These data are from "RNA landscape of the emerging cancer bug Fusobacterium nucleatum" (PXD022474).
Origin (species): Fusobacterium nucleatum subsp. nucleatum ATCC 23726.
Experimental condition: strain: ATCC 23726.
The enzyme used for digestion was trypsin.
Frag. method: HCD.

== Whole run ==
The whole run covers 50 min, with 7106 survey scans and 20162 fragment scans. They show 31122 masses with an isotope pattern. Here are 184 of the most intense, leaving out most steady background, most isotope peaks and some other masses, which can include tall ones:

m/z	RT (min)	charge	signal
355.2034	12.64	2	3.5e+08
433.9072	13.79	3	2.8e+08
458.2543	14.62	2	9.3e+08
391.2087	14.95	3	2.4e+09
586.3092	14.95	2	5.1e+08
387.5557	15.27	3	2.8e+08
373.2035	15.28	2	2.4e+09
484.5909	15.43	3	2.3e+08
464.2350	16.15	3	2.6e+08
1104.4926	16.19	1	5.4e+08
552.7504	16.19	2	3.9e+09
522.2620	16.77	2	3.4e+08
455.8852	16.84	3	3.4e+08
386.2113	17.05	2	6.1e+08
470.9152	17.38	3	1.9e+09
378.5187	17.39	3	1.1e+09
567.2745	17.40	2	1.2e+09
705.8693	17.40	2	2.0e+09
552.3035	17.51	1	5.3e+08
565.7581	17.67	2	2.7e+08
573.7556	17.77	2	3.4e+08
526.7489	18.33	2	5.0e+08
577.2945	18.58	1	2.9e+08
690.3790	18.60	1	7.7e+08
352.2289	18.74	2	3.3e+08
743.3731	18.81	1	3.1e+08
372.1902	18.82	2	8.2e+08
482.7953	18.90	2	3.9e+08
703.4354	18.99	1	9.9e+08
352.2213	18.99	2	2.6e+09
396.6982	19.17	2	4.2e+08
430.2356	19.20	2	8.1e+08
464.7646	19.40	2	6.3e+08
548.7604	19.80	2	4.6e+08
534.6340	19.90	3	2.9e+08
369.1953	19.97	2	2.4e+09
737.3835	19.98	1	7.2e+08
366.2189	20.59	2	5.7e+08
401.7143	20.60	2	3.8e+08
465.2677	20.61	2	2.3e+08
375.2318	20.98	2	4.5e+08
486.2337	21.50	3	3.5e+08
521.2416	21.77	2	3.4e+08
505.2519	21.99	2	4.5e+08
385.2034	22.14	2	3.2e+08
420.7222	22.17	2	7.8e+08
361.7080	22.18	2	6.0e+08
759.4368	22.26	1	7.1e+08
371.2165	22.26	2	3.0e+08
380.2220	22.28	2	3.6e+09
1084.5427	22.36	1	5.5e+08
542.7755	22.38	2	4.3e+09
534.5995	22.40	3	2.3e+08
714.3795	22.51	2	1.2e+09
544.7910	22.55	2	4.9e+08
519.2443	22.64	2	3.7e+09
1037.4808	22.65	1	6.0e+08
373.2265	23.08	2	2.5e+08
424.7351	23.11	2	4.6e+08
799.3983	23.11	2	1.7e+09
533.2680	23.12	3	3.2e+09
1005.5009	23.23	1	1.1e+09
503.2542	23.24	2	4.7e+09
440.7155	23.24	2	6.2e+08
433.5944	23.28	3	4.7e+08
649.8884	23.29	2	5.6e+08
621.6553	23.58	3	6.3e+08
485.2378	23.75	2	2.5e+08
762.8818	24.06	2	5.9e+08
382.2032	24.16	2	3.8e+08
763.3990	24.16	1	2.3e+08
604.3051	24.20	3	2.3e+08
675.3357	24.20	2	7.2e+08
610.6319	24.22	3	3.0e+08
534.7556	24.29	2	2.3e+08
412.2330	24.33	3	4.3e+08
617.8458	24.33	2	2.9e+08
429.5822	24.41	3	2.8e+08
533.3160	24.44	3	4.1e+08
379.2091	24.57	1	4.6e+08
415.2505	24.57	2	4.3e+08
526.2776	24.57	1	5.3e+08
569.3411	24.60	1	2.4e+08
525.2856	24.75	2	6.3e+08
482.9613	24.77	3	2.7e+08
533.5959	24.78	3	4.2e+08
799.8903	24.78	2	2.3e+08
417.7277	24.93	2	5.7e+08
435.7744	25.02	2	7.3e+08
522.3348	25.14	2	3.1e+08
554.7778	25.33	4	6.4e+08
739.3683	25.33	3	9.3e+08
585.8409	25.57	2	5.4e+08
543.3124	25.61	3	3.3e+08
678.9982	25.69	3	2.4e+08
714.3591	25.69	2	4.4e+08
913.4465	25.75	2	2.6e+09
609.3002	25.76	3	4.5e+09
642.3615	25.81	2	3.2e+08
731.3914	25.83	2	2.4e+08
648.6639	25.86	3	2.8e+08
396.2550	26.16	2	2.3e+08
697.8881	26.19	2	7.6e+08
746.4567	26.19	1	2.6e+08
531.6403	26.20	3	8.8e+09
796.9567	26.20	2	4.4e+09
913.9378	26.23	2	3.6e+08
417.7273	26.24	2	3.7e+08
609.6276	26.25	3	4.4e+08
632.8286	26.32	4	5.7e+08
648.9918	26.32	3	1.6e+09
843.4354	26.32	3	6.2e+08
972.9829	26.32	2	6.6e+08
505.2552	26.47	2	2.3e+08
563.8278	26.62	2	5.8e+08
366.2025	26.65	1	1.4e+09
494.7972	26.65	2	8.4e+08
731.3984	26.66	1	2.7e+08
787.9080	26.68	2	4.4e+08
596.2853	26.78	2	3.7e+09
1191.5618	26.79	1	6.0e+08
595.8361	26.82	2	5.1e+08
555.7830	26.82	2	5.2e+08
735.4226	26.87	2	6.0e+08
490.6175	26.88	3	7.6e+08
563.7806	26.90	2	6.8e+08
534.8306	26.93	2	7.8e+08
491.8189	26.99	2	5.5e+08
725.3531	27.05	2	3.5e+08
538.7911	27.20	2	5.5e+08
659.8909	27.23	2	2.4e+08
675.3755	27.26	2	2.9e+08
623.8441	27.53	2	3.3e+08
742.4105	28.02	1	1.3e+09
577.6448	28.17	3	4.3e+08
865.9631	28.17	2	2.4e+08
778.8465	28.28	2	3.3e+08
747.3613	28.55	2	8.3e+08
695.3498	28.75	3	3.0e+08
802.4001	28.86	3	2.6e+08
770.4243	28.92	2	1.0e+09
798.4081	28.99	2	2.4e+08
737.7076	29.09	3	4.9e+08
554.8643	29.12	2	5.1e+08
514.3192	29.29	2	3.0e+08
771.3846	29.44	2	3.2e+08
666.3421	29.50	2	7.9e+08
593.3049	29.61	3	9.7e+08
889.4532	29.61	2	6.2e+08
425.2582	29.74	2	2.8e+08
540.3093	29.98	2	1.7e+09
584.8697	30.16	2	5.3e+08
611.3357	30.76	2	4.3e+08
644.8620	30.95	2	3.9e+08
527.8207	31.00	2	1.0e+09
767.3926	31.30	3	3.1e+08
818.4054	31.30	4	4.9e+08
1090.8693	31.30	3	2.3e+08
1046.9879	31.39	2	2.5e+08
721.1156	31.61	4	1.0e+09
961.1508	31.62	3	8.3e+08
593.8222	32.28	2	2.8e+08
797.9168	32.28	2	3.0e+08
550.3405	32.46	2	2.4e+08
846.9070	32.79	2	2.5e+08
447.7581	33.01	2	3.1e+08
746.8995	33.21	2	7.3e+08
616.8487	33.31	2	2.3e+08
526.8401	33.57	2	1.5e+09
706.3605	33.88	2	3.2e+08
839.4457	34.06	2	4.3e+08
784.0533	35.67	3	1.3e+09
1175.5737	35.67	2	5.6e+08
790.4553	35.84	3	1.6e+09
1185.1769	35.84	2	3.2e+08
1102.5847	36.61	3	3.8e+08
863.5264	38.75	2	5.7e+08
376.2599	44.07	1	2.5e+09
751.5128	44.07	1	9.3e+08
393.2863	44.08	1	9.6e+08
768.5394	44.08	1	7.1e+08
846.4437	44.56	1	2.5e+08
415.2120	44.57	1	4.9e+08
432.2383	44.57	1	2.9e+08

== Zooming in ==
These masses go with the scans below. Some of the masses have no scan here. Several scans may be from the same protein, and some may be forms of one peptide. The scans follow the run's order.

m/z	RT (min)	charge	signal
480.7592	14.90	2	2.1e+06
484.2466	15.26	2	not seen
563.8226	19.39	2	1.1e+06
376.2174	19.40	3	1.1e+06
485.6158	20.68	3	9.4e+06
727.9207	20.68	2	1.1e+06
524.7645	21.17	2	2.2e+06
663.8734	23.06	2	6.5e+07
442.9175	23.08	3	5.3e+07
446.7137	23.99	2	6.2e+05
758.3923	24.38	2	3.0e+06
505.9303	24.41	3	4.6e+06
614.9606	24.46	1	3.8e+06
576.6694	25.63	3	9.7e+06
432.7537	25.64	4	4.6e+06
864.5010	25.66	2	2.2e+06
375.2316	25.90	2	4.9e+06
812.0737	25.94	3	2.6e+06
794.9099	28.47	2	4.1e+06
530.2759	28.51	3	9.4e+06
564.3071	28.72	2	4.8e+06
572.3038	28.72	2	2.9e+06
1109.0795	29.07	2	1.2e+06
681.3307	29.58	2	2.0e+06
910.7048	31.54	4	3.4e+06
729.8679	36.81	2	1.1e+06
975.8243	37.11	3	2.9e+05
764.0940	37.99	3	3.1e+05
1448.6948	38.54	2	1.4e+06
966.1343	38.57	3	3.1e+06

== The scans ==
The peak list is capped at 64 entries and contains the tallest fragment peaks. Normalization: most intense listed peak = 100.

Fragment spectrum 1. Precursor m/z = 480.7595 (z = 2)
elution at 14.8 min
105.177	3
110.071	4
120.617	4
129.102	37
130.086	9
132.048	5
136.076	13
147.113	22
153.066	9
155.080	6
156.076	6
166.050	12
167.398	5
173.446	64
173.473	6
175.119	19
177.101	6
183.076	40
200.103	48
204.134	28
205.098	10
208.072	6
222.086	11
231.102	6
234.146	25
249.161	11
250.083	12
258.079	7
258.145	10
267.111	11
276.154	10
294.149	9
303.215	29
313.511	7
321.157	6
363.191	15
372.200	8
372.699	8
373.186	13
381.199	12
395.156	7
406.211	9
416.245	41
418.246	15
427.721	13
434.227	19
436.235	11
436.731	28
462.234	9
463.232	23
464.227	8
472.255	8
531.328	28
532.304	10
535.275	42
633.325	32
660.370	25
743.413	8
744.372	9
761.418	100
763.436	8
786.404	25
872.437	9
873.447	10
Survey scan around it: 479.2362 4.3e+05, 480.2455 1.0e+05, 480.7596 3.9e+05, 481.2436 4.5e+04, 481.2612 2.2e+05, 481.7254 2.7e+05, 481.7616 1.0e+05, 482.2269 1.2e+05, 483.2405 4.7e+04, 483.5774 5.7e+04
First choice: AQTELDRK
Match confidence: 99%
Ion assignments: 129.102 -> y1-18 | 130.086 -> y1-17 | 147.113 -> y1 | 183.076 -> b2-17 | 200.103 -> b2 | 303.215 -> y2 | 372.699 -> y6-17^2+ | 418.246 -> y3 | 436.235 -> y7-18^2+ | 436.731 -> y7-17^2+ | 531.328 -> y4 | 660.370 -> y5 | 743.413 -> y6-18 | 761.418 -> y6

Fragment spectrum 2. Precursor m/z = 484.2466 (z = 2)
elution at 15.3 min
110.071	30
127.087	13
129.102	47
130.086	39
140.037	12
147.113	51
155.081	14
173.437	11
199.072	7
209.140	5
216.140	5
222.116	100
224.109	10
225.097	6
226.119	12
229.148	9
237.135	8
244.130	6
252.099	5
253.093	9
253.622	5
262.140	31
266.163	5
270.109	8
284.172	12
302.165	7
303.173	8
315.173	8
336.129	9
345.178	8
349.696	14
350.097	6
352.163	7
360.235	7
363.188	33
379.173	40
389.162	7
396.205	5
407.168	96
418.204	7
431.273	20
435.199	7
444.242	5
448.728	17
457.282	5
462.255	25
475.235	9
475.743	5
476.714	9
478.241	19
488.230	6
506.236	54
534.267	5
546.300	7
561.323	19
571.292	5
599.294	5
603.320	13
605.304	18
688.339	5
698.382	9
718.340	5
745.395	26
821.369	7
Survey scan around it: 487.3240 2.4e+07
First choice: [+26.0157]-AGDHVVTDK
Match confidence: 55%
Could also be: none of these (confidence 45%)
Ion assignments: 110.071 -> imm. H | 127.087 -> a2 | 129.102 -> y1-18 | 130.086 -> y1-17 | 147.113 -> y1 | 155.081 -> b2 | 209.140 -> int HV-28 | 225.097 -> int DH-28 | 237.135 -> int HV | 244.130 -> y2-18 | 252.099 -> b3-18 | 253.093 -> int DH | 253.622 -> b5^2+ | 262.140 -> y2 | 270.109 -> b3 | 345.178 -> y3-18 | 349.696 -> y6^2+ | 352.163 -> int DHV | 363.188 -> y3 | 379.173 -> a4 | 389.162 -> b4-18 | 407.168 -> b4 | 444.242 -> y4-18 | 462.255 -> y4 | 475.235 -> precursor-18^2+ | 478.241 -> a5 | 488.230 -> b5-18 | 506.236 -> b5 | 561.323 -> y5 | 605.304 -> b6 | 688.339 -> b7-18 | 698.382 -> y6 | 821.369 -> b8

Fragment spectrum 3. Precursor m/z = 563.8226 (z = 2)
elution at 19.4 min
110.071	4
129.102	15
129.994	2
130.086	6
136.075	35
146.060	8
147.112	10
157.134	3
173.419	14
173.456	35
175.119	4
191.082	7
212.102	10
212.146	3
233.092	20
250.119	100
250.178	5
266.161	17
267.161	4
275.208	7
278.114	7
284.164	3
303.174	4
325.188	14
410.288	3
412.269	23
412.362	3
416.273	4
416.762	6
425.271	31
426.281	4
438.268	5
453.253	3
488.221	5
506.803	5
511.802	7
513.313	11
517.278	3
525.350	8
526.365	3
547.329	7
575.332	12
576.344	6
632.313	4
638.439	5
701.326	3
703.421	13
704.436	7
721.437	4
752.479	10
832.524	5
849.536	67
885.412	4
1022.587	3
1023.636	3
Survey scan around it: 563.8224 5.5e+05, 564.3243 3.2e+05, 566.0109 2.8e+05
First choice: NYPNLIHKK
Match confidence: 99%
Ion assignments: 110.071 -> imm. H | 129.102 -> y1-18 | 130.086 -> y1-17 | 136.075 -> imm. Y | 147.112 -> y1 | 212.102 -> int PN | 250.119 -> a2 | 266.161 -> int HK | 275.208 -> y2 | 278.114 -> b2 | 325.188 -> int PNL | 412.269 -> y3 | 416.762 -> y7-17^2+ | 425.271 -> y7^2+ | 506.803 -> y8^2+ | 525.350 -> y4 | 575.332 -> int PNLIH | 638.439 -> y5 | 752.479 -> y6 | 849.536 -> y7

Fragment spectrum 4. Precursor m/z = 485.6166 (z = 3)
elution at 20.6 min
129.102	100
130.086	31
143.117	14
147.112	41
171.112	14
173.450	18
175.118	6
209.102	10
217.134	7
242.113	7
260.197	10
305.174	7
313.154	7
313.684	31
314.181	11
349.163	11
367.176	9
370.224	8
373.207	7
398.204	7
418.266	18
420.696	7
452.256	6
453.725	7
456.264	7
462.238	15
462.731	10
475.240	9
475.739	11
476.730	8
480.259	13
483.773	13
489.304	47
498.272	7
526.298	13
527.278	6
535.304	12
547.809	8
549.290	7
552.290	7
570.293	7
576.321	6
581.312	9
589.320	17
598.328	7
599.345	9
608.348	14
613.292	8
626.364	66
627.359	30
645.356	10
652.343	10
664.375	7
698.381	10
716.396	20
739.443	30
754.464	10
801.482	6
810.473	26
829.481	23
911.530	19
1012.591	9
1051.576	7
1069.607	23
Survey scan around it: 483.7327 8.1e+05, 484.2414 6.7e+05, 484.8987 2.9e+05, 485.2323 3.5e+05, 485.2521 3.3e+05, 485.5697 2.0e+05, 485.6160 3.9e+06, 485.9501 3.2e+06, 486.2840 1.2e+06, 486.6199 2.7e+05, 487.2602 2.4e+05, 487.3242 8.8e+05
First choice: KSGLGTTAIHAGTLK
Match confidence: 99%
Ion assignments: 129.102 -> y1-18 | 130.086 -> y1-17 | 143.117 -> int GL-28 | 147.112 -> y1 | 171.112 -> int GL | 209.102 -> int HA | 260.197 -> y2 | 305.174 -> y6-17^2+ | 313.684 -> y6^2+ | 314.181 -> b7-18^2+ | 370.224 -> y7^2+ | 373.207 -> int LGTT | 418.266 -> y4 | 456.264 -> y9^2+ | 483.773 -> b10^2+ | 489.304 -> y5 | 498.272 -> y10-17^2+ | 526.298 -> b6-18 | 527.278 -> b6-17 | 535.304 -> y11^2+ | 547.809 -> b12^2+ | 589.320 -> b13-18^2+ | 598.328 -> b13^2+ | 608.348 -> y6-18 | 626.364 -> y6 | 645.356 -> b7 | 698.381 -> b8-18 | 716.396 -> b8 | 739.443 -> y7 | 801.482 -> a9 | 810.473 -> y8 | 829.481 -> b9 | 911.530 -> y9 | 1012.591 -> y10 | 1051.576 -> y11-18 | 1069.607 -> y11

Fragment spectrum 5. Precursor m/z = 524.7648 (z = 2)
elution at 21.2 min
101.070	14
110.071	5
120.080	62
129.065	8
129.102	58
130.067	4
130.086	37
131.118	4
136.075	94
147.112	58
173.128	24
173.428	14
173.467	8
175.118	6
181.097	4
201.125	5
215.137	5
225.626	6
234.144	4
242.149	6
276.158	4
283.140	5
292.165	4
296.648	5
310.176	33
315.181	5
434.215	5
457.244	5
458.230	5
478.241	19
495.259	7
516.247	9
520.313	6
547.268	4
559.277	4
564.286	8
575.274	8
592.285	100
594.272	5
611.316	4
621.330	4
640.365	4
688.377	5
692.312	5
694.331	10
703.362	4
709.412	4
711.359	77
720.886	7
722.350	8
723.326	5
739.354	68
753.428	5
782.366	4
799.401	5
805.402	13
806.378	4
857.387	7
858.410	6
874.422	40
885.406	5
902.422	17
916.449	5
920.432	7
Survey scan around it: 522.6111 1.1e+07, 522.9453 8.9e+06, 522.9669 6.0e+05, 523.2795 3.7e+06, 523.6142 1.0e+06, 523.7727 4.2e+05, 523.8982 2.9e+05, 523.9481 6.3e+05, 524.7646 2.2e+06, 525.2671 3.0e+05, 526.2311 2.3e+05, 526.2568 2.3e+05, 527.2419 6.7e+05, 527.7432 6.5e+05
First choice: RGTYNFYK
Match confidence: 95%
Ion assignments: 120.080 -> imm. F | 129.102 -> y1-18 | 130.086 -> y1-17 | 136.075 -> imm. Y | 147.112 -> y1 | 292.165 -> y2-18 | 296.648 -> b5^2+ | 310.176 -> y2 | 315.181 -> b3 | 457.244 -> y3 | 478.241 -> b4 | 516.247 -> precursor-17^2+ | 592.285 -> b5 | 711.359 -> a6 | 739.354 -> b6 | 874.422 -> y7-18 | 885.406 -> b7-17 | 902.422 -> b7

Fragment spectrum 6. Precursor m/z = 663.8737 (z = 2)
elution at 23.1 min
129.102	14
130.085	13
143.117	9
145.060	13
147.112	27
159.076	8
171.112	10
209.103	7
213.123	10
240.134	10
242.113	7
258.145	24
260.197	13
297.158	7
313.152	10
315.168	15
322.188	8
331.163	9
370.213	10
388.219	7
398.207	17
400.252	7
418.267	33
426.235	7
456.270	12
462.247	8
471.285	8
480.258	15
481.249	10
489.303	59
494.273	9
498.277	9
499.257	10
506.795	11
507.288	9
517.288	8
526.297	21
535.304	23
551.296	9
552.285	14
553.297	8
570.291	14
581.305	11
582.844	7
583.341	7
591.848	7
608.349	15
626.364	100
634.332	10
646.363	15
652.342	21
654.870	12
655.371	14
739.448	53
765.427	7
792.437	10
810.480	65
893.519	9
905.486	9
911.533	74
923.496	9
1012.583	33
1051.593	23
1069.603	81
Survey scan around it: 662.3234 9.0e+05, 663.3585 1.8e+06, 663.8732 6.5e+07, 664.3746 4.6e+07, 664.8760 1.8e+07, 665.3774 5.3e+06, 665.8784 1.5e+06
Relative to scan 4, this peptide measures about 128.10 Da lighter. The peaks in common include scan 4's y6, y7, y8, y9, y9^2+, y10, y11 and y11^2+.
First choice: SGLGTTAIHAGTLK
Match confidence: 99%
Ion assignments: 129.102 -> y1-18 | 130.085 -> y1-17 | 143.117 -> int GL-28 | 145.060 -> b2 | 147.112 -> y1 | 159.076 -> int GT | 171.112 -> int GL | 209.103 -> int HA | 240.134 -> b3-18 | 258.145 -> b3 | 260.197 -> y2 | 297.158 -> b4-18 | 315.168 -> b4 | 322.188 -> int AIH | 331.163 -> int GTTA | 398.207 -> b5-18 | 400.252 -> y4-18 | 418.267 -> y4 | 456.270 -> y9^2+ | 489.303 -> y5 | 498.277 -> y10-17^2+ | 499.257 -> b6-18 | 506.795 -> y10^2+ | 526.297 -> y11-18^2+ | 535.304 -> y11^2+ | 570.291 -> b7-18 | 582.844 -> y12-18^2+ | 583.341 -> y12-17^2+ | 591.848 -> y12^2+ | 608.349 -> y6-18 | 626.364 -> y6 | 654.870 -> precursor-18^2+ | 655.371 -> precursor-18^2+ isotope | 739.448 -> y7 | 810.480 -> y8 | 893.519 -> y9-18 | 911.533 -> y9 | 1012.583 -> y10 | 1051.593 -> y11-18 | 1069.603 -> y11

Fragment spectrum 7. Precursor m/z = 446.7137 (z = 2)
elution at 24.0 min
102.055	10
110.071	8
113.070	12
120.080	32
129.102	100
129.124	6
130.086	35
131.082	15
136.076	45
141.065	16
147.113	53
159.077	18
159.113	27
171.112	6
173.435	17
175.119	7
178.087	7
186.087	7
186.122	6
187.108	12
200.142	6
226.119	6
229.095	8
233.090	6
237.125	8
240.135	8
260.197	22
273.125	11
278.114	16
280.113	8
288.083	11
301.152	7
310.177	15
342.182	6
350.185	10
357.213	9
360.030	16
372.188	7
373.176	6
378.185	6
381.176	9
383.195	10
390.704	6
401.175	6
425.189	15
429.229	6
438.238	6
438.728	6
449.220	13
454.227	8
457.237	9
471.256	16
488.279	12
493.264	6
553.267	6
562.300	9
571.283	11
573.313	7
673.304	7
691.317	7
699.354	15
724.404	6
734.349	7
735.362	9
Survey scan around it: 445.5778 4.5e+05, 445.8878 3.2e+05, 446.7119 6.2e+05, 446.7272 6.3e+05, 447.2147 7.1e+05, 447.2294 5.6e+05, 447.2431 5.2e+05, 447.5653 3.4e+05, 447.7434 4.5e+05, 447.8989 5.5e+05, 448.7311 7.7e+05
Relative to scan 5, the neutral mass is about 156.10 Da lighter. Recurring here: that scan's y1, y2 and y3. Shifted by that mass: scan 5's b3 to 159.077 (b2 here).
First choice: GTYNFYK
Match confidence: 85%
Could also be: none of these (confidence 15%)
Ion assignments: 120.080 -> imm. F | 129.102 -> y1-18 | 130.086 -> y1-17 | 131.082 -> a2 | 136.076 -> imm. Y | 141.065 -> b2-18 | 147.113 -> y1 | 159.077 -> b2 | 310.177 -> y2 | 457.237 -> y3 | 571.283 -> y4 | 734.349 -> y5

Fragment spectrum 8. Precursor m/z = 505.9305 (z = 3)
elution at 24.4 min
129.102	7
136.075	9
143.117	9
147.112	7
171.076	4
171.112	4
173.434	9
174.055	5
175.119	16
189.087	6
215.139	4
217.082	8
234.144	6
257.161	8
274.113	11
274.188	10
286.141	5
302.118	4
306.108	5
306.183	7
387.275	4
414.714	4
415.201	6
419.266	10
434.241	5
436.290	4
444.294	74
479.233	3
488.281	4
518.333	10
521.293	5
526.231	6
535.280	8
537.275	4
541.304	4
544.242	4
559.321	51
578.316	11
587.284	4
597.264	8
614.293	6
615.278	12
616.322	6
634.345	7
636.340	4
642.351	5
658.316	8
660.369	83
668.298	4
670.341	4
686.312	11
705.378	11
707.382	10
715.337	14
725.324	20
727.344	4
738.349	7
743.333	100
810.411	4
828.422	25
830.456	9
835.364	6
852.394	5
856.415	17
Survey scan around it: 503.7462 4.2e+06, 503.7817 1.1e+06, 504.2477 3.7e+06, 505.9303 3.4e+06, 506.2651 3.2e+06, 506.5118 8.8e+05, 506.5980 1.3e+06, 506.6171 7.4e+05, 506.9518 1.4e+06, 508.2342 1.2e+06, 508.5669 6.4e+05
First choice: EEREAAGITDGLVR
Match confidence: 99%
Ion assignments: 143.117 -> int GI-28 | 171.112 -> int GI | 175.119 -> y1 | 189.087 -> int TD-28 | 215.139 -> int IT | 217.082 -> int TD | 257.161 -> y2-17 | 274.188 -> y2 | 286.141 -> int DGL | 387.275 -> y3 | 415.201 -> b3 | 444.294 -> y4 | 479.233 -> b9^2+ | 526.231 -> b4-18 | 541.304 -> y5-18 | 544.242 -> b4 | 559.321 -> y5 | 587.284 -> a5 | 597.264 -> b5-18 | 615.278 -> b5 | 642.351 -> y6-18 | 658.316 -> a6 | 660.369 -> y6 | 668.298 -> b6-18 | 686.312 -> b6 | 715.337 -> a7 | 725.324 -> b7-18 | 743.333 -> b7 | 828.422 -> a8 | 856.415 -> b8

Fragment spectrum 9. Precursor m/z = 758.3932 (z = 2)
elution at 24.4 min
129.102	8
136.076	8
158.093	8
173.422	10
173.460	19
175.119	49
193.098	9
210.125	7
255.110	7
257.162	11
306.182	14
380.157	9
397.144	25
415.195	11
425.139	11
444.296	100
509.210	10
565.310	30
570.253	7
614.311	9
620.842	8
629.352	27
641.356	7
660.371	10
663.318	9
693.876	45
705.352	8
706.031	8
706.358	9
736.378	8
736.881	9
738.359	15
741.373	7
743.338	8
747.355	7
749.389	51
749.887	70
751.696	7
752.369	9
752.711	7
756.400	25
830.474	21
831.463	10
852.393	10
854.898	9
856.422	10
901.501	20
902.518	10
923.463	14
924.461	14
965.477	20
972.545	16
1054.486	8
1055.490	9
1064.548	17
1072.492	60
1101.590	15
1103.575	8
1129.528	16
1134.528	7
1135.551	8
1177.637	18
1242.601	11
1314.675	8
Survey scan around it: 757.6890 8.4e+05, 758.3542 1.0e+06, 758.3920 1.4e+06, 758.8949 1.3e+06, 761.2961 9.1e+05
The same neutral mass as scan 8, at another charge and at about the same time. Shared peaks include scan 8's b3, b7, b8, y1, y4 and y6.
First choice: EEREAAGITDGLVR
Match confidence: 99%
Ion assignments: 158.093 -> y1-17 | 175.119 -> y1 | 257.162 -> y2-17 | 415.195 -> b3 | 444.296 -> y4 | 620.842 -> y12-17^2+ | 629.352 -> y12^2+ | 660.371 -> y6 | 693.876 -> y13^2+ | 743.338 -> b7 | 749.389 -> precursor-18^2+ | 749.887 -> precursor-17^2+ | 830.474 -> y8 | 856.422 -> b8 | 901.501 -> y9 | 972.545 -> y10 | 1054.486 -> b10-18 | 1055.490 -> b10-18 isotope | 1072.492 -> b10 | 1101.590 -> y11 | 1129.528 -> b11 | 1242.601 -> b12

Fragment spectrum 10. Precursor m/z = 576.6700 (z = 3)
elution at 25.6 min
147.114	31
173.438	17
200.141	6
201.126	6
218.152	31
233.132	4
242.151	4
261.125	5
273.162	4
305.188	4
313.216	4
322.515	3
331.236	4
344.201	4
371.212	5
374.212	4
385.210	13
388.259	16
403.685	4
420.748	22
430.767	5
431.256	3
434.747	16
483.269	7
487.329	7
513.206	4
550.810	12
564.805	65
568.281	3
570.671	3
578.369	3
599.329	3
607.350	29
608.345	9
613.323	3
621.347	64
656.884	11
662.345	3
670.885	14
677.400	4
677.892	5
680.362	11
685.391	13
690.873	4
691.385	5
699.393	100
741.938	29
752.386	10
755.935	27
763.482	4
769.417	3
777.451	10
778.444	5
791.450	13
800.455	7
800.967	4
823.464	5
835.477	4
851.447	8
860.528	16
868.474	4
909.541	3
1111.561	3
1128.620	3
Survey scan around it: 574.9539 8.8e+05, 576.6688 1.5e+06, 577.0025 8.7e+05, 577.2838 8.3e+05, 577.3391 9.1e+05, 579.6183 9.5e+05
First choice: RRPGTSNVPYIVGLAK
Match confidence: 99%
Ion assignments: 147.114 -> y1 | 200.141 -> y2-18 | 201.126 -> y2-17 | 218.152 -> y2 | 233.132 -> int PY-28 | 242.151 -> int GLA | 261.125 -> int PY | 313.216 -> b2 | 331.236 -> y3 | 374.212 -> int PYI | 385.210 -> b7^2+ | 388.259 -> y4 | 430.767 -> y8^2+ | 434.747 -> b8^2+ | 483.269 -> b9^2+ | 487.329 -> y5 | 564.805 -> b10^2+ | 570.671 -> precursor-18^3+ | 621.347 -> b11^2+ | 670.885 -> b12^2+ | 690.873 -> b13-17^2+ | 699.393 -> b13^2+ | 752.386 -> b7-17 | 755.935 -> b14^2+ | 763.482 -> y7 | 769.417 -> b7 | 777.451 -> y15-18^2+ | 791.450 -> b15^2+ | 851.447 -> b8-17 | 860.528 -> y8 | 868.474 -> b8 | 1111.561 -> b10-17 | 1128.620 -> b10

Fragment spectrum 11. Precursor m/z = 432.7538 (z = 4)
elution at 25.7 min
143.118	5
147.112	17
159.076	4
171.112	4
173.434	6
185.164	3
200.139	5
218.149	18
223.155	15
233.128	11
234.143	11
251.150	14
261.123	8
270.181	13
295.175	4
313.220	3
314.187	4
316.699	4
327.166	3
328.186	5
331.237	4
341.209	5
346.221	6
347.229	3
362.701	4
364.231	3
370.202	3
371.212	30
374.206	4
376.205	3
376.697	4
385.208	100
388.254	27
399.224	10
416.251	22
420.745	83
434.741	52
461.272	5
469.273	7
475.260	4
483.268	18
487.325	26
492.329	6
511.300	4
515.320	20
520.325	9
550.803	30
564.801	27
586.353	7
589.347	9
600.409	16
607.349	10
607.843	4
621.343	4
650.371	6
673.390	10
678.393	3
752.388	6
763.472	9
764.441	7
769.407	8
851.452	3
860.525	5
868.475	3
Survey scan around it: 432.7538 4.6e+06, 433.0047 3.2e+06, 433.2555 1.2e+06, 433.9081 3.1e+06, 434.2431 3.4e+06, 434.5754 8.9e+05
Same neutral mass as scan 10, in a different charge state and at about the same time. The peaks in common include that scan's b11^2+, y1, y2, y3, y4, y5, y7 and y8.
First choice: RRPGTSNVPYIVGLAK
Match confidence: 99%
Ion assignments: 143.118 -> int GL-28 | 147.112 -> y1 | 159.076 -> int GT | 171.112 -> int GL | 200.139 -> y2-18 | 218.149 -> y2 | 233.128 -> int PY-28 | 234.143 -> b4^2+ | 261.123 -> int PY | 270.181 -> int IVG | 328.186 -> b6^2+ | 331.237 -> y3 | 374.206 -> int PYI | 376.205 -> b7-18^2+ | 376.697 -> b7-17^2+ | 385.208 -> b7^2+ | 388.254 -> y4 | 434.741 -> b8^2+ | 483.268 -> b9^2+ | 487.325 -> y5 | 564.801 -> b10^2+ | 600.409 -> y6 | 621.343 -> b11^2+ | 752.388 -> b7-17 | 763.472 -> y7 | 769.407 -> b7 | 851.452 -> b8-17 | 860.525 -> y8 | 868.475 -> b8

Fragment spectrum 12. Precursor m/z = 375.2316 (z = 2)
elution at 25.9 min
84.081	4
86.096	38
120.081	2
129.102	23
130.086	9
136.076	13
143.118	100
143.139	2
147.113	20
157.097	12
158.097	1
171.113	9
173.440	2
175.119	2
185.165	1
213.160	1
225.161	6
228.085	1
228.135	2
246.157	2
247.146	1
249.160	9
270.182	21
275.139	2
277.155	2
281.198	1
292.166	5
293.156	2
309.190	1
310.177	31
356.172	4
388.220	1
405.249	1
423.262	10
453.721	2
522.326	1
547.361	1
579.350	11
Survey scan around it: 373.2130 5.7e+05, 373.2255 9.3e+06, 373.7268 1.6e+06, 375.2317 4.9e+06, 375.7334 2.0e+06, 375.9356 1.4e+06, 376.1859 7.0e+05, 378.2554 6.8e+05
First choice: GIGVLYK
Match confidence: 98%
Ion assignments: 84.081 -> imm. K-17 | 86.096 -> imm. L/I | 129.102 -> y1-18 | 130.086 -> y1-17 | 136.076 -> imm. Y | 143.118 -> a2 | 147.113 -> y1 | 157.097 -> int GV | 171.113 -> b2 | 185.165 -> int VL-28 | 213.160 -> int VL | 228.135 -> b3 | 249.160 -> int LY-28 | 270.182 -> int IGV | 277.155 -> int LY | 292.166 -> y2-18 | 309.190 -> b4-18 | 310.177 -> y2 | 405.249 -> y3-18 | 423.262 -> y3 | 522.326 -> y4 | 579.350 -> y5

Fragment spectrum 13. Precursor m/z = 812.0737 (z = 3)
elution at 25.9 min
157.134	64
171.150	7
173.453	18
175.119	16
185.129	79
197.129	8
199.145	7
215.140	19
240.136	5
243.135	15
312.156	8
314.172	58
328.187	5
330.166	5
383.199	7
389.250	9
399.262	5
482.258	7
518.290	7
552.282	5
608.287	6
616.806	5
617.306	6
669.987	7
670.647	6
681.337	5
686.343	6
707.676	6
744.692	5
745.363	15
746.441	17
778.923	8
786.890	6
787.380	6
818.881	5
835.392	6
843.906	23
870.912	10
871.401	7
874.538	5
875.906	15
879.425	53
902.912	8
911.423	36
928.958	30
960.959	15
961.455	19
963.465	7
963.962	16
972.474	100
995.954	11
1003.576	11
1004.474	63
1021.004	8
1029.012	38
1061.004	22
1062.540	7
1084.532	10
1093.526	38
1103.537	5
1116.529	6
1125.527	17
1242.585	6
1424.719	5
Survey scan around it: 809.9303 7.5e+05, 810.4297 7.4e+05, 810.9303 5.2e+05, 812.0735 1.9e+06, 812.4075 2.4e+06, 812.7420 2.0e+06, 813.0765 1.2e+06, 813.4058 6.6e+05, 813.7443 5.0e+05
First choice: ALEISVANM[+15.9949]KEEWNREETLR
Match confidence: 99%
Ion assignments: 157.134 -> a2 | 175.119 -> y1 | 185.129 -> b2 | 197.129 -> int TL-18 | 215.140 -> int TL | 312.156 -> int EIS-18 | 314.172 -> b3 | 330.166 -> int EIS | 389.250 -> y3 | 518.290 -> y4 | 552.282 -> y8^2+ | 608.287 -> y9-17^2+ | 616.806 -> y9^2+ | 617.306 -> y9^2+ isotope | 681.337 -> y10^2+ | 707.676 -> y17^3+ | 745.363 -> y11^2+ | 786.890 -> y12-64^2+ | 818.881 -> y12^2+ | 843.906 -> y13-64^2+ | 875.906 -> y13^2+ | 879.425 -> y14-64^2+ | 902.912 -> y14-17^2+ | 911.423 -> y14^2+ | 928.958 -> y15-64^2+ | 960.959 -> y15^2+ | 961.455 -> y15^2+ isotope | 972.474 -> y16-64^2+ | 995.954 -> y16-17^2+ | 1004.474 -> y16^2+ | 1029.012 -> y17-64^2+ | 1061.004 -> y17^2+ | 1103.537 -> y8 | 1116.529 -> y18-18^2+ | 1125.527 -> y18^2+

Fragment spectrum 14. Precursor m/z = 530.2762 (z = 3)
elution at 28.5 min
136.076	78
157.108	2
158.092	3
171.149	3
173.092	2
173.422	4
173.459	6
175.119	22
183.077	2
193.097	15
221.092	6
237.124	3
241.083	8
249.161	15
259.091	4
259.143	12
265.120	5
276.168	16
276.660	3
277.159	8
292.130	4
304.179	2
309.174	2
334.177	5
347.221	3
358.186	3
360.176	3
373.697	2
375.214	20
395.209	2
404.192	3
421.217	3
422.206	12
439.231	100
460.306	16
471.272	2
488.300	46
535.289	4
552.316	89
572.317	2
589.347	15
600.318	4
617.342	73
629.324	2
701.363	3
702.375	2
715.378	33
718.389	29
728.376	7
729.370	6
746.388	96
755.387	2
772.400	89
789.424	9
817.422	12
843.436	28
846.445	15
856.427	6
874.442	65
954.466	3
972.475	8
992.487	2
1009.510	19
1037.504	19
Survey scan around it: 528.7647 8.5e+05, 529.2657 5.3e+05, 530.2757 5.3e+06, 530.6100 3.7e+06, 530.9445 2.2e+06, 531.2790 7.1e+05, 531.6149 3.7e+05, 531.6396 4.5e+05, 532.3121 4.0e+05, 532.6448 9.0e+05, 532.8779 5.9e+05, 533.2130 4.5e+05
First choice: RFALEEAGYIYTR
Match confidence: 99%
Ion assignments: 136.076 -> imm. Y | 157.108 -> y1-18 | 158.092 -> y1-17 | 175.119 -> y1 | 193.097 -> int GY-28 | 221.092 -> int GY | 237.124 -> int YT-28 | 241.083 -> int EE-18 | 259.091 -> int EE | 259.143 -> y2-17 | 265.120 -> int YT | 276.168 -> y2 | 276.660 -> y4^2+ | 292.130 -> int AGY | 304.179 -> b2 | 309.174 -> b5^2+ | 334.177 -> int GYI | 347.221 -> a3 | 373.697 -> b6^2+ | 375.214 -> b3 | 421.217 -> y3-18 | 422.206 -> y3-17 | 439.231 -> y3 | 460.306 -> a4 | 471.272 -> b4-17 | 488.300 -> b4 | 535.289 -> y4-17 | 552.316 -> y4 | 589.347 -> a5 | 600.318 -> b5-17 | 617.342 -> b5 | 715.378 -> y5 | 718.389 -> a6 | 728.376 -> b6-18 | 746.388 -> b6 | 772.400 -> y6 | 789.424 -> a7 | 817.422 -> b7 | 843.436 -> y7 | 846.445 -> a8 | 856.427 -> b8-18 | 874.442 -> b8 | 954.466 -> y8-18 | 972.475 -> y8 | 1009.510 -> a9 | 1037.504 -> b9

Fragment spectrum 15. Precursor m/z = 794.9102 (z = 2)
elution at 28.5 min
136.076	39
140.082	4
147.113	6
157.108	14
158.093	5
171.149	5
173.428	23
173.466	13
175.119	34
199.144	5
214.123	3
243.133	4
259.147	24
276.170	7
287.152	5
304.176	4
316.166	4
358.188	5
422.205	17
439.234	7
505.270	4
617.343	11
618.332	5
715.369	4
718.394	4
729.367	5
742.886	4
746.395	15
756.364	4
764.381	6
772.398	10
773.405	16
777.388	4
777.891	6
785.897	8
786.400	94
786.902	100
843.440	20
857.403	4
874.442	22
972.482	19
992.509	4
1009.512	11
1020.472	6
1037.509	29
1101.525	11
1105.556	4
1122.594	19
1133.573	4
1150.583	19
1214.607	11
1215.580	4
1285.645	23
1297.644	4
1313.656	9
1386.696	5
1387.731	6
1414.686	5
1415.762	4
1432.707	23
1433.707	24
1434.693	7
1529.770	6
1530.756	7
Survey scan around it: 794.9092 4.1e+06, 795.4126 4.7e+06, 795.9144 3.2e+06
Same neutral mass as scan 14, in a different charge state and at about the same time. Shared peaks include scan 14's b9, y1, y2, y3, y5, y6, y7 and y8.
First choice: RFALEEAGYIYTR
Match confidence: 99%
Ion assignments: 136.076 -> imm. Y | 157.108 -> y1-18 | 158.093 -> y1-17 | 175.119 -> y1 | 243.133 -> int LE | 276.170 -> y2 | 287.152 -> b2-17 | 304.176 -> b2 | 358.188 -> b3-17 | 422.205 -> y3-17 | 439.234 -> y3 | 617.343 -> b5 | 715.369 -> y5 | 718.394 -> a6 | 729.367 -> b6-17 | 746.395 -> b6 | 772.398 -> y6 | 785.897 -> precursor-18^2+ | 786.400 -> precursor-17^2+ | 786.902 -> precursor-17^2+ isotope | 843.440 -> y7 | 857.403 -> b8-17 | 874.442 -> b8 | 972.482 -> y8 | 1009.512 -> a9 | 1020.472 -> b9-17 | 1037.509 -> b9 | 1101.525 -> y9 | 1122.594 -> a10 | 1133.573 -> b10-17 | 1150.583 -> b10 | 1214.607 -> y10 | 1285.645 -> y11 | 1313.656 -> b11 | 1414.686 -> b12 | 1432.707 -> y12 | 1433.707 -> y12 isotope

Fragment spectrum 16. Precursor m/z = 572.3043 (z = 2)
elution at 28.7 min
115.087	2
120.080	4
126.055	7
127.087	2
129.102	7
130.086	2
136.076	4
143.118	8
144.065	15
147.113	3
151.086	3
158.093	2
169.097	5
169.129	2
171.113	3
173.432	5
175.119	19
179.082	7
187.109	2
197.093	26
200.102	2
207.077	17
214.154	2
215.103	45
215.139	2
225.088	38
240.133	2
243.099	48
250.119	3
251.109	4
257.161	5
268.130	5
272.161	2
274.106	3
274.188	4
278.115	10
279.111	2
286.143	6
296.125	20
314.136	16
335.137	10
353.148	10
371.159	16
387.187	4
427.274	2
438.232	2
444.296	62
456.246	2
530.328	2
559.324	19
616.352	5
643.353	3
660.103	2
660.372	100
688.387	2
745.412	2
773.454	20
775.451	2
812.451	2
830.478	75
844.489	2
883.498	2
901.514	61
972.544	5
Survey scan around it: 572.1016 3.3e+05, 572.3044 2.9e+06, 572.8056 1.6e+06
Relative to scan 8, the neutral mass is about 372.18 Da lighter. The peaks in common include that scan's y1, y2, y4, y5 and y6. Shifted by that mass: scan 8's b5 to 243.099 (b2 here), b6 to 314.136 (b3 here), b7 to 371.159 (b4 here).
First choice: [+42.0106]-EAAGITDGLVR
Match confidence: 80%
Could also be: none of these (confidence 20%)
Ion assignments: 143.118 -> int GI-28 | 144.065 -> a1 | 158.093 -> y1-17 | 171.113 -> int GI | 175.119 -> y1 | 200.102 -> int AAG | 215.103 -> a2 | 215.139 -> int IT | 225.088 -> b2-18 | 243.099 -> b2 | 257.161 -> y2-17 | 272.161 -> int GIT | 274.106 -> int TDG | 274.188 -> y2 | 286.143 -> a3 | 296.125 -> b3-18 | 314.136 -> b3 | 353.148 -> b4-18 | 371.159 -> b4 | 387.187 -> int GITD | 427.274 -> y4-17 | 444.296 -> y4 | 559.324 -> y5 | 660.372 -> y6 | 773.454 -> y7 | 830.478 -> y8 | 883.498 -> y9-18 | 901.514 -> y9 | 972.544 -> y10

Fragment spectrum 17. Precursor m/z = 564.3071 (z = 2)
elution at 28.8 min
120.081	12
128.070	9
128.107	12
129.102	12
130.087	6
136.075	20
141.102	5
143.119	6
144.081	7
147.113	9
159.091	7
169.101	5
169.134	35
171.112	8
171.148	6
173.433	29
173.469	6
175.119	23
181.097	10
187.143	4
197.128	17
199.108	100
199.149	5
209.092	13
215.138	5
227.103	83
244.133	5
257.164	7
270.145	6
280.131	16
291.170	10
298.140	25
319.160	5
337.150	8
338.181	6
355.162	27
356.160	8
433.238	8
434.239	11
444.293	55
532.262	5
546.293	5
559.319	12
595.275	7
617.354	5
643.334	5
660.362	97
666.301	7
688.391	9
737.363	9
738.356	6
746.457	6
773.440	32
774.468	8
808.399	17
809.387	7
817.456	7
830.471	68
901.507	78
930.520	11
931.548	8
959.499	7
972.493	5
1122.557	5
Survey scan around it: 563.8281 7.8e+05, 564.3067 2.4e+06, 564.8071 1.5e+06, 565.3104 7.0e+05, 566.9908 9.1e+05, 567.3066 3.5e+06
Relative to scan 8, this peptide measures about 388.17 Da lighter. The peaks in common include scan 8's y1, y4, y5 and y6. Shifted by that mass: scan 8's b5 to 227.103 (b2 here), b6 to 298.140 (b3 here), b7 to 355.162 (b4 here).
First choice: [+26.0157]-EAAGITDGLVR
Match confidence: 65%
Could also be: none of these (confidence 35%)
Ion assignments: 128.070 -> a1 | 143.119 -> int GI-28 | 171.112 -> int GI | 175.119 -> y1 | 187.143 -> int IT-28 | 197.128 -> int IT-18 | 199.108 -> a2 | 209.092 -> b2-18 | 215.138 -> int IT | 227.103 -> b2 | 257.164 -> y2-17 | 270.145 -> a3 | 280.131 -> b3-18 | 298.140 -> b3 | 337.150 -> b4-18 | 355.162 -> b4 | 444.293 -> y4 | 559.319 -> y5 | 643.334 -> y6-17 | 660.362 -> y6 | 666.301 -> b7-18 | 773.440 -> y7 | 830.471 -> y8 | 901.507 -> y9

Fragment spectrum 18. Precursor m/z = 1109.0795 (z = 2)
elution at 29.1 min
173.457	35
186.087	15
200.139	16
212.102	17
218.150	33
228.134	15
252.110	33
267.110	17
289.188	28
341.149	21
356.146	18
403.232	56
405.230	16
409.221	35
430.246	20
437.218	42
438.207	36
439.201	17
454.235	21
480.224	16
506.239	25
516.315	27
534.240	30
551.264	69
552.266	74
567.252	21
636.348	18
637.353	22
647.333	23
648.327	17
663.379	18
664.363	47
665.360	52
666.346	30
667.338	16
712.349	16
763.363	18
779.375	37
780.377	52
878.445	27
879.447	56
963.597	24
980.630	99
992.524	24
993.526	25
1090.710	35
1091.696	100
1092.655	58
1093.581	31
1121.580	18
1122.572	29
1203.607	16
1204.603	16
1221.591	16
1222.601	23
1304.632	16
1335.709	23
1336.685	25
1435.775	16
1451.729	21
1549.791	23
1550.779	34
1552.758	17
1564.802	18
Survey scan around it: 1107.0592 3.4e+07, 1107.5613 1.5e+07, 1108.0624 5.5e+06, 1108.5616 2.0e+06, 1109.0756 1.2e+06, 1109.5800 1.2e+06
First choice: AKPNEIIFTASGSEADNLAIR
Match confidence: 90%
Ion assignments: 200.139 -> b2 | 1203.607 -> y12 | 1204.603 -> y12 isotope | 1304.632 -> y13 | 1451.729 -> y14 | 1564.802 -> y15

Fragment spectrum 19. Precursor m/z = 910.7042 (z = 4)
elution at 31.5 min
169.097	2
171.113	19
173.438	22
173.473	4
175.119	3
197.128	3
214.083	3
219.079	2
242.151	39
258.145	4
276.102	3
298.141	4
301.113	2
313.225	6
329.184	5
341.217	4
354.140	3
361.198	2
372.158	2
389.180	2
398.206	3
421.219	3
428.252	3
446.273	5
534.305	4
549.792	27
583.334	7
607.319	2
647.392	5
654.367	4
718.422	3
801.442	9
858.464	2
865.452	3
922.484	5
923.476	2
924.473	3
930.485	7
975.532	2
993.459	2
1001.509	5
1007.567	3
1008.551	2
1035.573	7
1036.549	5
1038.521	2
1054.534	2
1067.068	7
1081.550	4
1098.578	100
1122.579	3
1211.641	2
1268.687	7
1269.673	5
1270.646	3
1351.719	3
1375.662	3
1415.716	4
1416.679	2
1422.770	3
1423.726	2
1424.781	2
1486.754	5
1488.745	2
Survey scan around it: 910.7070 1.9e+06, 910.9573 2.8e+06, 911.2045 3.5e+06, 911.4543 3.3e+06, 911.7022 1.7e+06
First choice: GIAVSSGSAC[+57.0215]SSDSLQPSHVLLAM[+15.9949]GIPAEFAHGTLR
Match confidence: 90%
Ion assignments: 169.097 -> int PA | 171.113 -> b2 | 175.119 -> y1 | 219.079 -> int AM[+15.9949] | 242.151 -> b3 | 258.145 -> int AVS | 276.102 -> int AM[+15.9949]G | 298.141 -> int PAE | 313.225 -> a4 | 329.184 -> int SLQ | 341.217 -> b4 | 421.219 -> int PSHV | 428.252 -> b5 | 446.273 -> y4 | 534.305 -> int PSHVL | 549.792 -> y10^2+ | 583.334 -> y5 | 647.392 -> int PSHVLL | 654.367 -> y6 | 801.442 -> y7 | 930.485 -> y8 | 1001.509 -> y9 | 1067.068 -> y20^2+ | 1081.550 -> y10-17 | 1098.578 -> y10 | 1122.579 -> y21-17^2+ | 1211.641 -> y11 | 1268.687 -> y12 | 1351.719 -> y13-64 | 1415.716 -> y13 | 1486.754 -> y14

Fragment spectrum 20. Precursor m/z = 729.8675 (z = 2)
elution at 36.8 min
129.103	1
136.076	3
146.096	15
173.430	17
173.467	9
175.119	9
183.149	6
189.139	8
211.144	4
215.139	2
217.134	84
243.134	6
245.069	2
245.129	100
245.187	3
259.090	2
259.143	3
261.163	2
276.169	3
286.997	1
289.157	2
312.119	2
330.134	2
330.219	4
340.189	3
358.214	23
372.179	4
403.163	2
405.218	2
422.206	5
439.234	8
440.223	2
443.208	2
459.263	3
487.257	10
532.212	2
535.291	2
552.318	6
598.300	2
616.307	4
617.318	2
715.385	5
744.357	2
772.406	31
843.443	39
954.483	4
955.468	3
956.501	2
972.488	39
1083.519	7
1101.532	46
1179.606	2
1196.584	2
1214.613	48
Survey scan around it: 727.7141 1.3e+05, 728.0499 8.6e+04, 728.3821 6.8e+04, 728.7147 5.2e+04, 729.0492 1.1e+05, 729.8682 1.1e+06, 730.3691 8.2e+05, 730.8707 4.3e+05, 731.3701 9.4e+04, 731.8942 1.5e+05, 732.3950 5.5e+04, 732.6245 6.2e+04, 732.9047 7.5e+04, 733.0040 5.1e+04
Compared with scan 15, this peptide measures about 130.09 Da lighter. Recurring here: scan 15's y2, y3, y5, y6, y7, y8, y9 and y10. Moved by the same mass: scan 15's b5 to 487.257 (b4 here), b6 to 616.307 (b5 here), b8 to 744.357 (b7 here).
First choice: [+26.0157]-FALEEAGYIYTR
Match confidence: 85%
Could also be: none of these (confidence 15%)
Ion assignments: 136.076 -> imm. Y | 146.096 -> a1 | 175.119 -> y1 | 215.139 -> int LE-28 | 217.134 -> a2 | 243.134 -> int LE | 245.129 -> b2 | 259.143 -> y2-17 | 276.169 -> y2 | 330.134 -> int EEA | 330.219 -> a3 | 358.214 -> b3 | 372.179 -> int LEE | 405.218 -> int AGYI | 422.206 -> y3-17 | 439.234 -> y3 | 440.223 -> int YIY | 459.263 -> a4 | 487.257 -> b4 | 535.291 -> y4-17 | 552.318 -> y4 | 598.300 -> b5-18 | 616.307 -> b5 | 715.385 -> y5 | 744.357 -> b7 | 772.406 -> y6 | 843.443 -> y7 | 954.483 -> y8-18 | 955.468 -> y8-17 | 972.488 -> y8 | 1083.519 -> y9-18 | 1101.532 -> y9 | 1214.613 -> y10

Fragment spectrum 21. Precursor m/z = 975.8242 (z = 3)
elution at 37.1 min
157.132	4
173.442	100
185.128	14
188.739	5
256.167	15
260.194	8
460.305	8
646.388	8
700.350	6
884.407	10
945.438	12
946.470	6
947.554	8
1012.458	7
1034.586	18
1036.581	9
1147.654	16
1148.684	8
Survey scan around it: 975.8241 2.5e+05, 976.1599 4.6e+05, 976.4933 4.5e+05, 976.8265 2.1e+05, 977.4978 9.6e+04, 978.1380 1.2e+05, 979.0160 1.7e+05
First choice: IAALEEGEAGIAM[+15.9949]SSGM[+15.9949]GAISSTLWTVLK
Match confidence: 90%
Ion assignments: 157.132 -> a2 | 185.128 -> b2 | 256.167 -> b3 | 260.194 -> y2 | 460.305 -> y4 | 646.388 -> y5 | 947.554 -> y8 | 1034.586 -> y9 | 1147.654 -> y10

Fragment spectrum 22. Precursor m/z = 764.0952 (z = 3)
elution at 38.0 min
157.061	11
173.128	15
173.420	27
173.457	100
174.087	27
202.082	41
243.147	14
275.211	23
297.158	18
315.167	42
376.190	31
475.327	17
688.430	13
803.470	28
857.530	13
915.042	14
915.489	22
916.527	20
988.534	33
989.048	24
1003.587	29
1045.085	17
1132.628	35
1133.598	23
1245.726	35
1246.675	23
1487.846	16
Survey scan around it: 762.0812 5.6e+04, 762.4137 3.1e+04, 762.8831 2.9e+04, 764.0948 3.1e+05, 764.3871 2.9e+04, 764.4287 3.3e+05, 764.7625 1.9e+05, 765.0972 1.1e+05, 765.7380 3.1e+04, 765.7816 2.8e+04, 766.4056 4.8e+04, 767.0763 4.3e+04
First choice: NSLFDLINKIESIDNVSIKK
Match confidence: 99%
Ion assignments: 174.087 -> a2 | 202.082 -> b2 | 243.147 -> int NK | 275.211 -> y2 | 297.158 -> b3-18 | 315.167 -> b3 | 376.190 -> int LFD | 475.327 -> y4 | 688.430 -> y6 | 803.470 -> y7 | 857.530 -> y15^2+ | 915.042 -> y16^2+ | 1003.587 -> y9 | 1045.085 -> y18^2+ | 1132.628 -> y10 | 1245.726 -> y11 | 1487.846 -> y13

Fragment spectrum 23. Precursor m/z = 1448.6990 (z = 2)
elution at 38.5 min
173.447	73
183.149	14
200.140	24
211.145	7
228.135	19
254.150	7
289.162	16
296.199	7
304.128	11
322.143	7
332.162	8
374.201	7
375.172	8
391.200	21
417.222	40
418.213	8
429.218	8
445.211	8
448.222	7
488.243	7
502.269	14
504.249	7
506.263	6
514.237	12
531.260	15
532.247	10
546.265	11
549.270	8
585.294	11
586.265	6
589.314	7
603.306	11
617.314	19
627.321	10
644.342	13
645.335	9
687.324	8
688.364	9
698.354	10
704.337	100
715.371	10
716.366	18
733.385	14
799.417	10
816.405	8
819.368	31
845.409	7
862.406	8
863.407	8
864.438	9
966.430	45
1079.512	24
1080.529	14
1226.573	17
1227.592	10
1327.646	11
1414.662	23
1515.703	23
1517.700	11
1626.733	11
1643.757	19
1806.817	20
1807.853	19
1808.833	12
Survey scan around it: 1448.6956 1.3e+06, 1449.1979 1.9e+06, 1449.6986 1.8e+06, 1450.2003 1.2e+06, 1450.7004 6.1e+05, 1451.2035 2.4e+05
First choice: NLYGTLAM[+15.9949]PIYQTSTFIFDSAEQGGR
Match confidence: 99%
Ion assignments: 183.149 -> int PI-28 | 200.140 -> a2 | 211.145 -> int PI | 228.135 -> b2 | 289.162 -> y3 | 304.128 -> int YGT-18 | 322.143 -> int YGT | 332.162 -> int LAM[+15.9949] | 391.200 -> b3 | 417.222 -> y4 | 429.218 -> int LAM[+15.9949]P | 448.222 -> b4 | 502.269 -> int PIYQ | 506.263 -> int IYQT | 531.260 -> b5-18 | 532.247 -> b5-17 | 546.265 -> y5 | 549.270 -> b5 | 644.342 -> b6-18 | 645.335 -> b6-17 | 704.337 -> y7 | 715.371 -> b7-18 | 716.366 -> b7-17 | 733.385 -> b7 | 819.368 -> y8 | 862.406 -> b8-18 | 863.407 -> b8-17 | 966.430 -> y9 | 1079.512 -> y10 | 1226.573 -> y11 | 1327.646 -> y12 | 1414.662 -> y13 | 1515.703 -> y14 | 1626.733 -> y15-17 | 1643.757 -> y15 | 1806.817 -> y16

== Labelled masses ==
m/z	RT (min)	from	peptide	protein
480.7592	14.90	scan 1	AQTELDRK	cobT
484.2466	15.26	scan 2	[+26.0157]-AGDHVVTDK (uncertain)	FN1419, if the peptide is right
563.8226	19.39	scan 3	NYPNLIHKK	cobT
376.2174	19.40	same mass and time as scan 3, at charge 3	NYPNLIHKK	cobT
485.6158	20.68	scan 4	KSGLGTTAIHAGTLK	FN1419
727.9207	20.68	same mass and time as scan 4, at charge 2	KSGLGTTAIHAGTLK	FN1419
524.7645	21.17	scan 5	RGTYNFYK	cobT
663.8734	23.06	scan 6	SGLGTTAIHAGTLK	FN1419
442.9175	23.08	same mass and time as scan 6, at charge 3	SGLGTTAIHAGTLK	FN1419
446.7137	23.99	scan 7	GTYNFYK	cobT
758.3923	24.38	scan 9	EEREAAGITDGLVR	a variant or close relative of FN1419
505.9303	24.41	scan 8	EEREAAGITDGLVR	a variant or close relative of FN1419
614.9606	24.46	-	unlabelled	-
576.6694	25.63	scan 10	RRPGTSNVPYIVGLAK	nifS
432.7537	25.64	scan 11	RRPGTSNVPYIVGLAK	nifS
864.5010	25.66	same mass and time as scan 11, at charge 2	RRPGTSNVPYIVGLAK	nifS
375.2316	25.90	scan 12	GIGVLYK	nifS
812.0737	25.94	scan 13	ALEISVANM[+15.9949]KEEWNREETLR	nifS
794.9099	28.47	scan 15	RFALEEAGYIYTR	FN1419
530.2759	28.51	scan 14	RFALEEAGYIYTR	FN1419
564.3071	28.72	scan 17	[+26.0157]-EAAGITDGLVR (uncertain)	a variant or close relative of FN1419, if the peptide is right
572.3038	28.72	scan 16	[+42.0106]-EAAGITDGLVR (uncertain)	a variant or close relative of FN1419, if the peptide is right
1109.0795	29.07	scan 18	AKPNEIIFTASGSEADNLAIR	nifS
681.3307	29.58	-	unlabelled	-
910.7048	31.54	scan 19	GIAVSSGSAC[+57.0215]SSDSLQPSHVLLAM[+15.9949]GIPAEFAHGTLR	nifS
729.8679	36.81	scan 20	[+26.0157]-FALEEAGYIYTR	FN1419
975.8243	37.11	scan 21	IAALEEGEAGIAM[+15.9949]SSGM[+15.9949]GAISSTLWTVLK	FN1419
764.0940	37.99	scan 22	NSLFDLINKIESIDNVSIKK	cobT
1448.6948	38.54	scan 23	NLYGTLAM[+15.9949]PIYQTSTFIFDSAEQGGR	FN1419
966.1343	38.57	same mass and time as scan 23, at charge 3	NLYGTLAM[+15.9949]PIYQTSTFIFDSAEQGGR	FN1419

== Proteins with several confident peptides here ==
- Scans 1, 3, 5, 7 and 22: 5 peptides of Nicotinate-nucleotide--dimethylbenzimidazole phosphoribosyltransferase (cobT, D5REF1). These scans cover residues 5-32, 126-134 and 137-144 of its 354 residues.
- Scans 4, 6, 8, 9, 14, 15, 20, 21 and 23: 7 peptides of L-methionine gamma-lyase (FN1419, Q8RDT4) or of its close relatives. Scans 2, 16 and 17 may belong here too.
- Scans 10, 11, 12, 13, 18 and 19: 5 peptides of Cysteine desulfurase (nifS, D5RE20). These scans cover residues 59-79, 207-213, 232-267 and 315-350 of its 397 residues.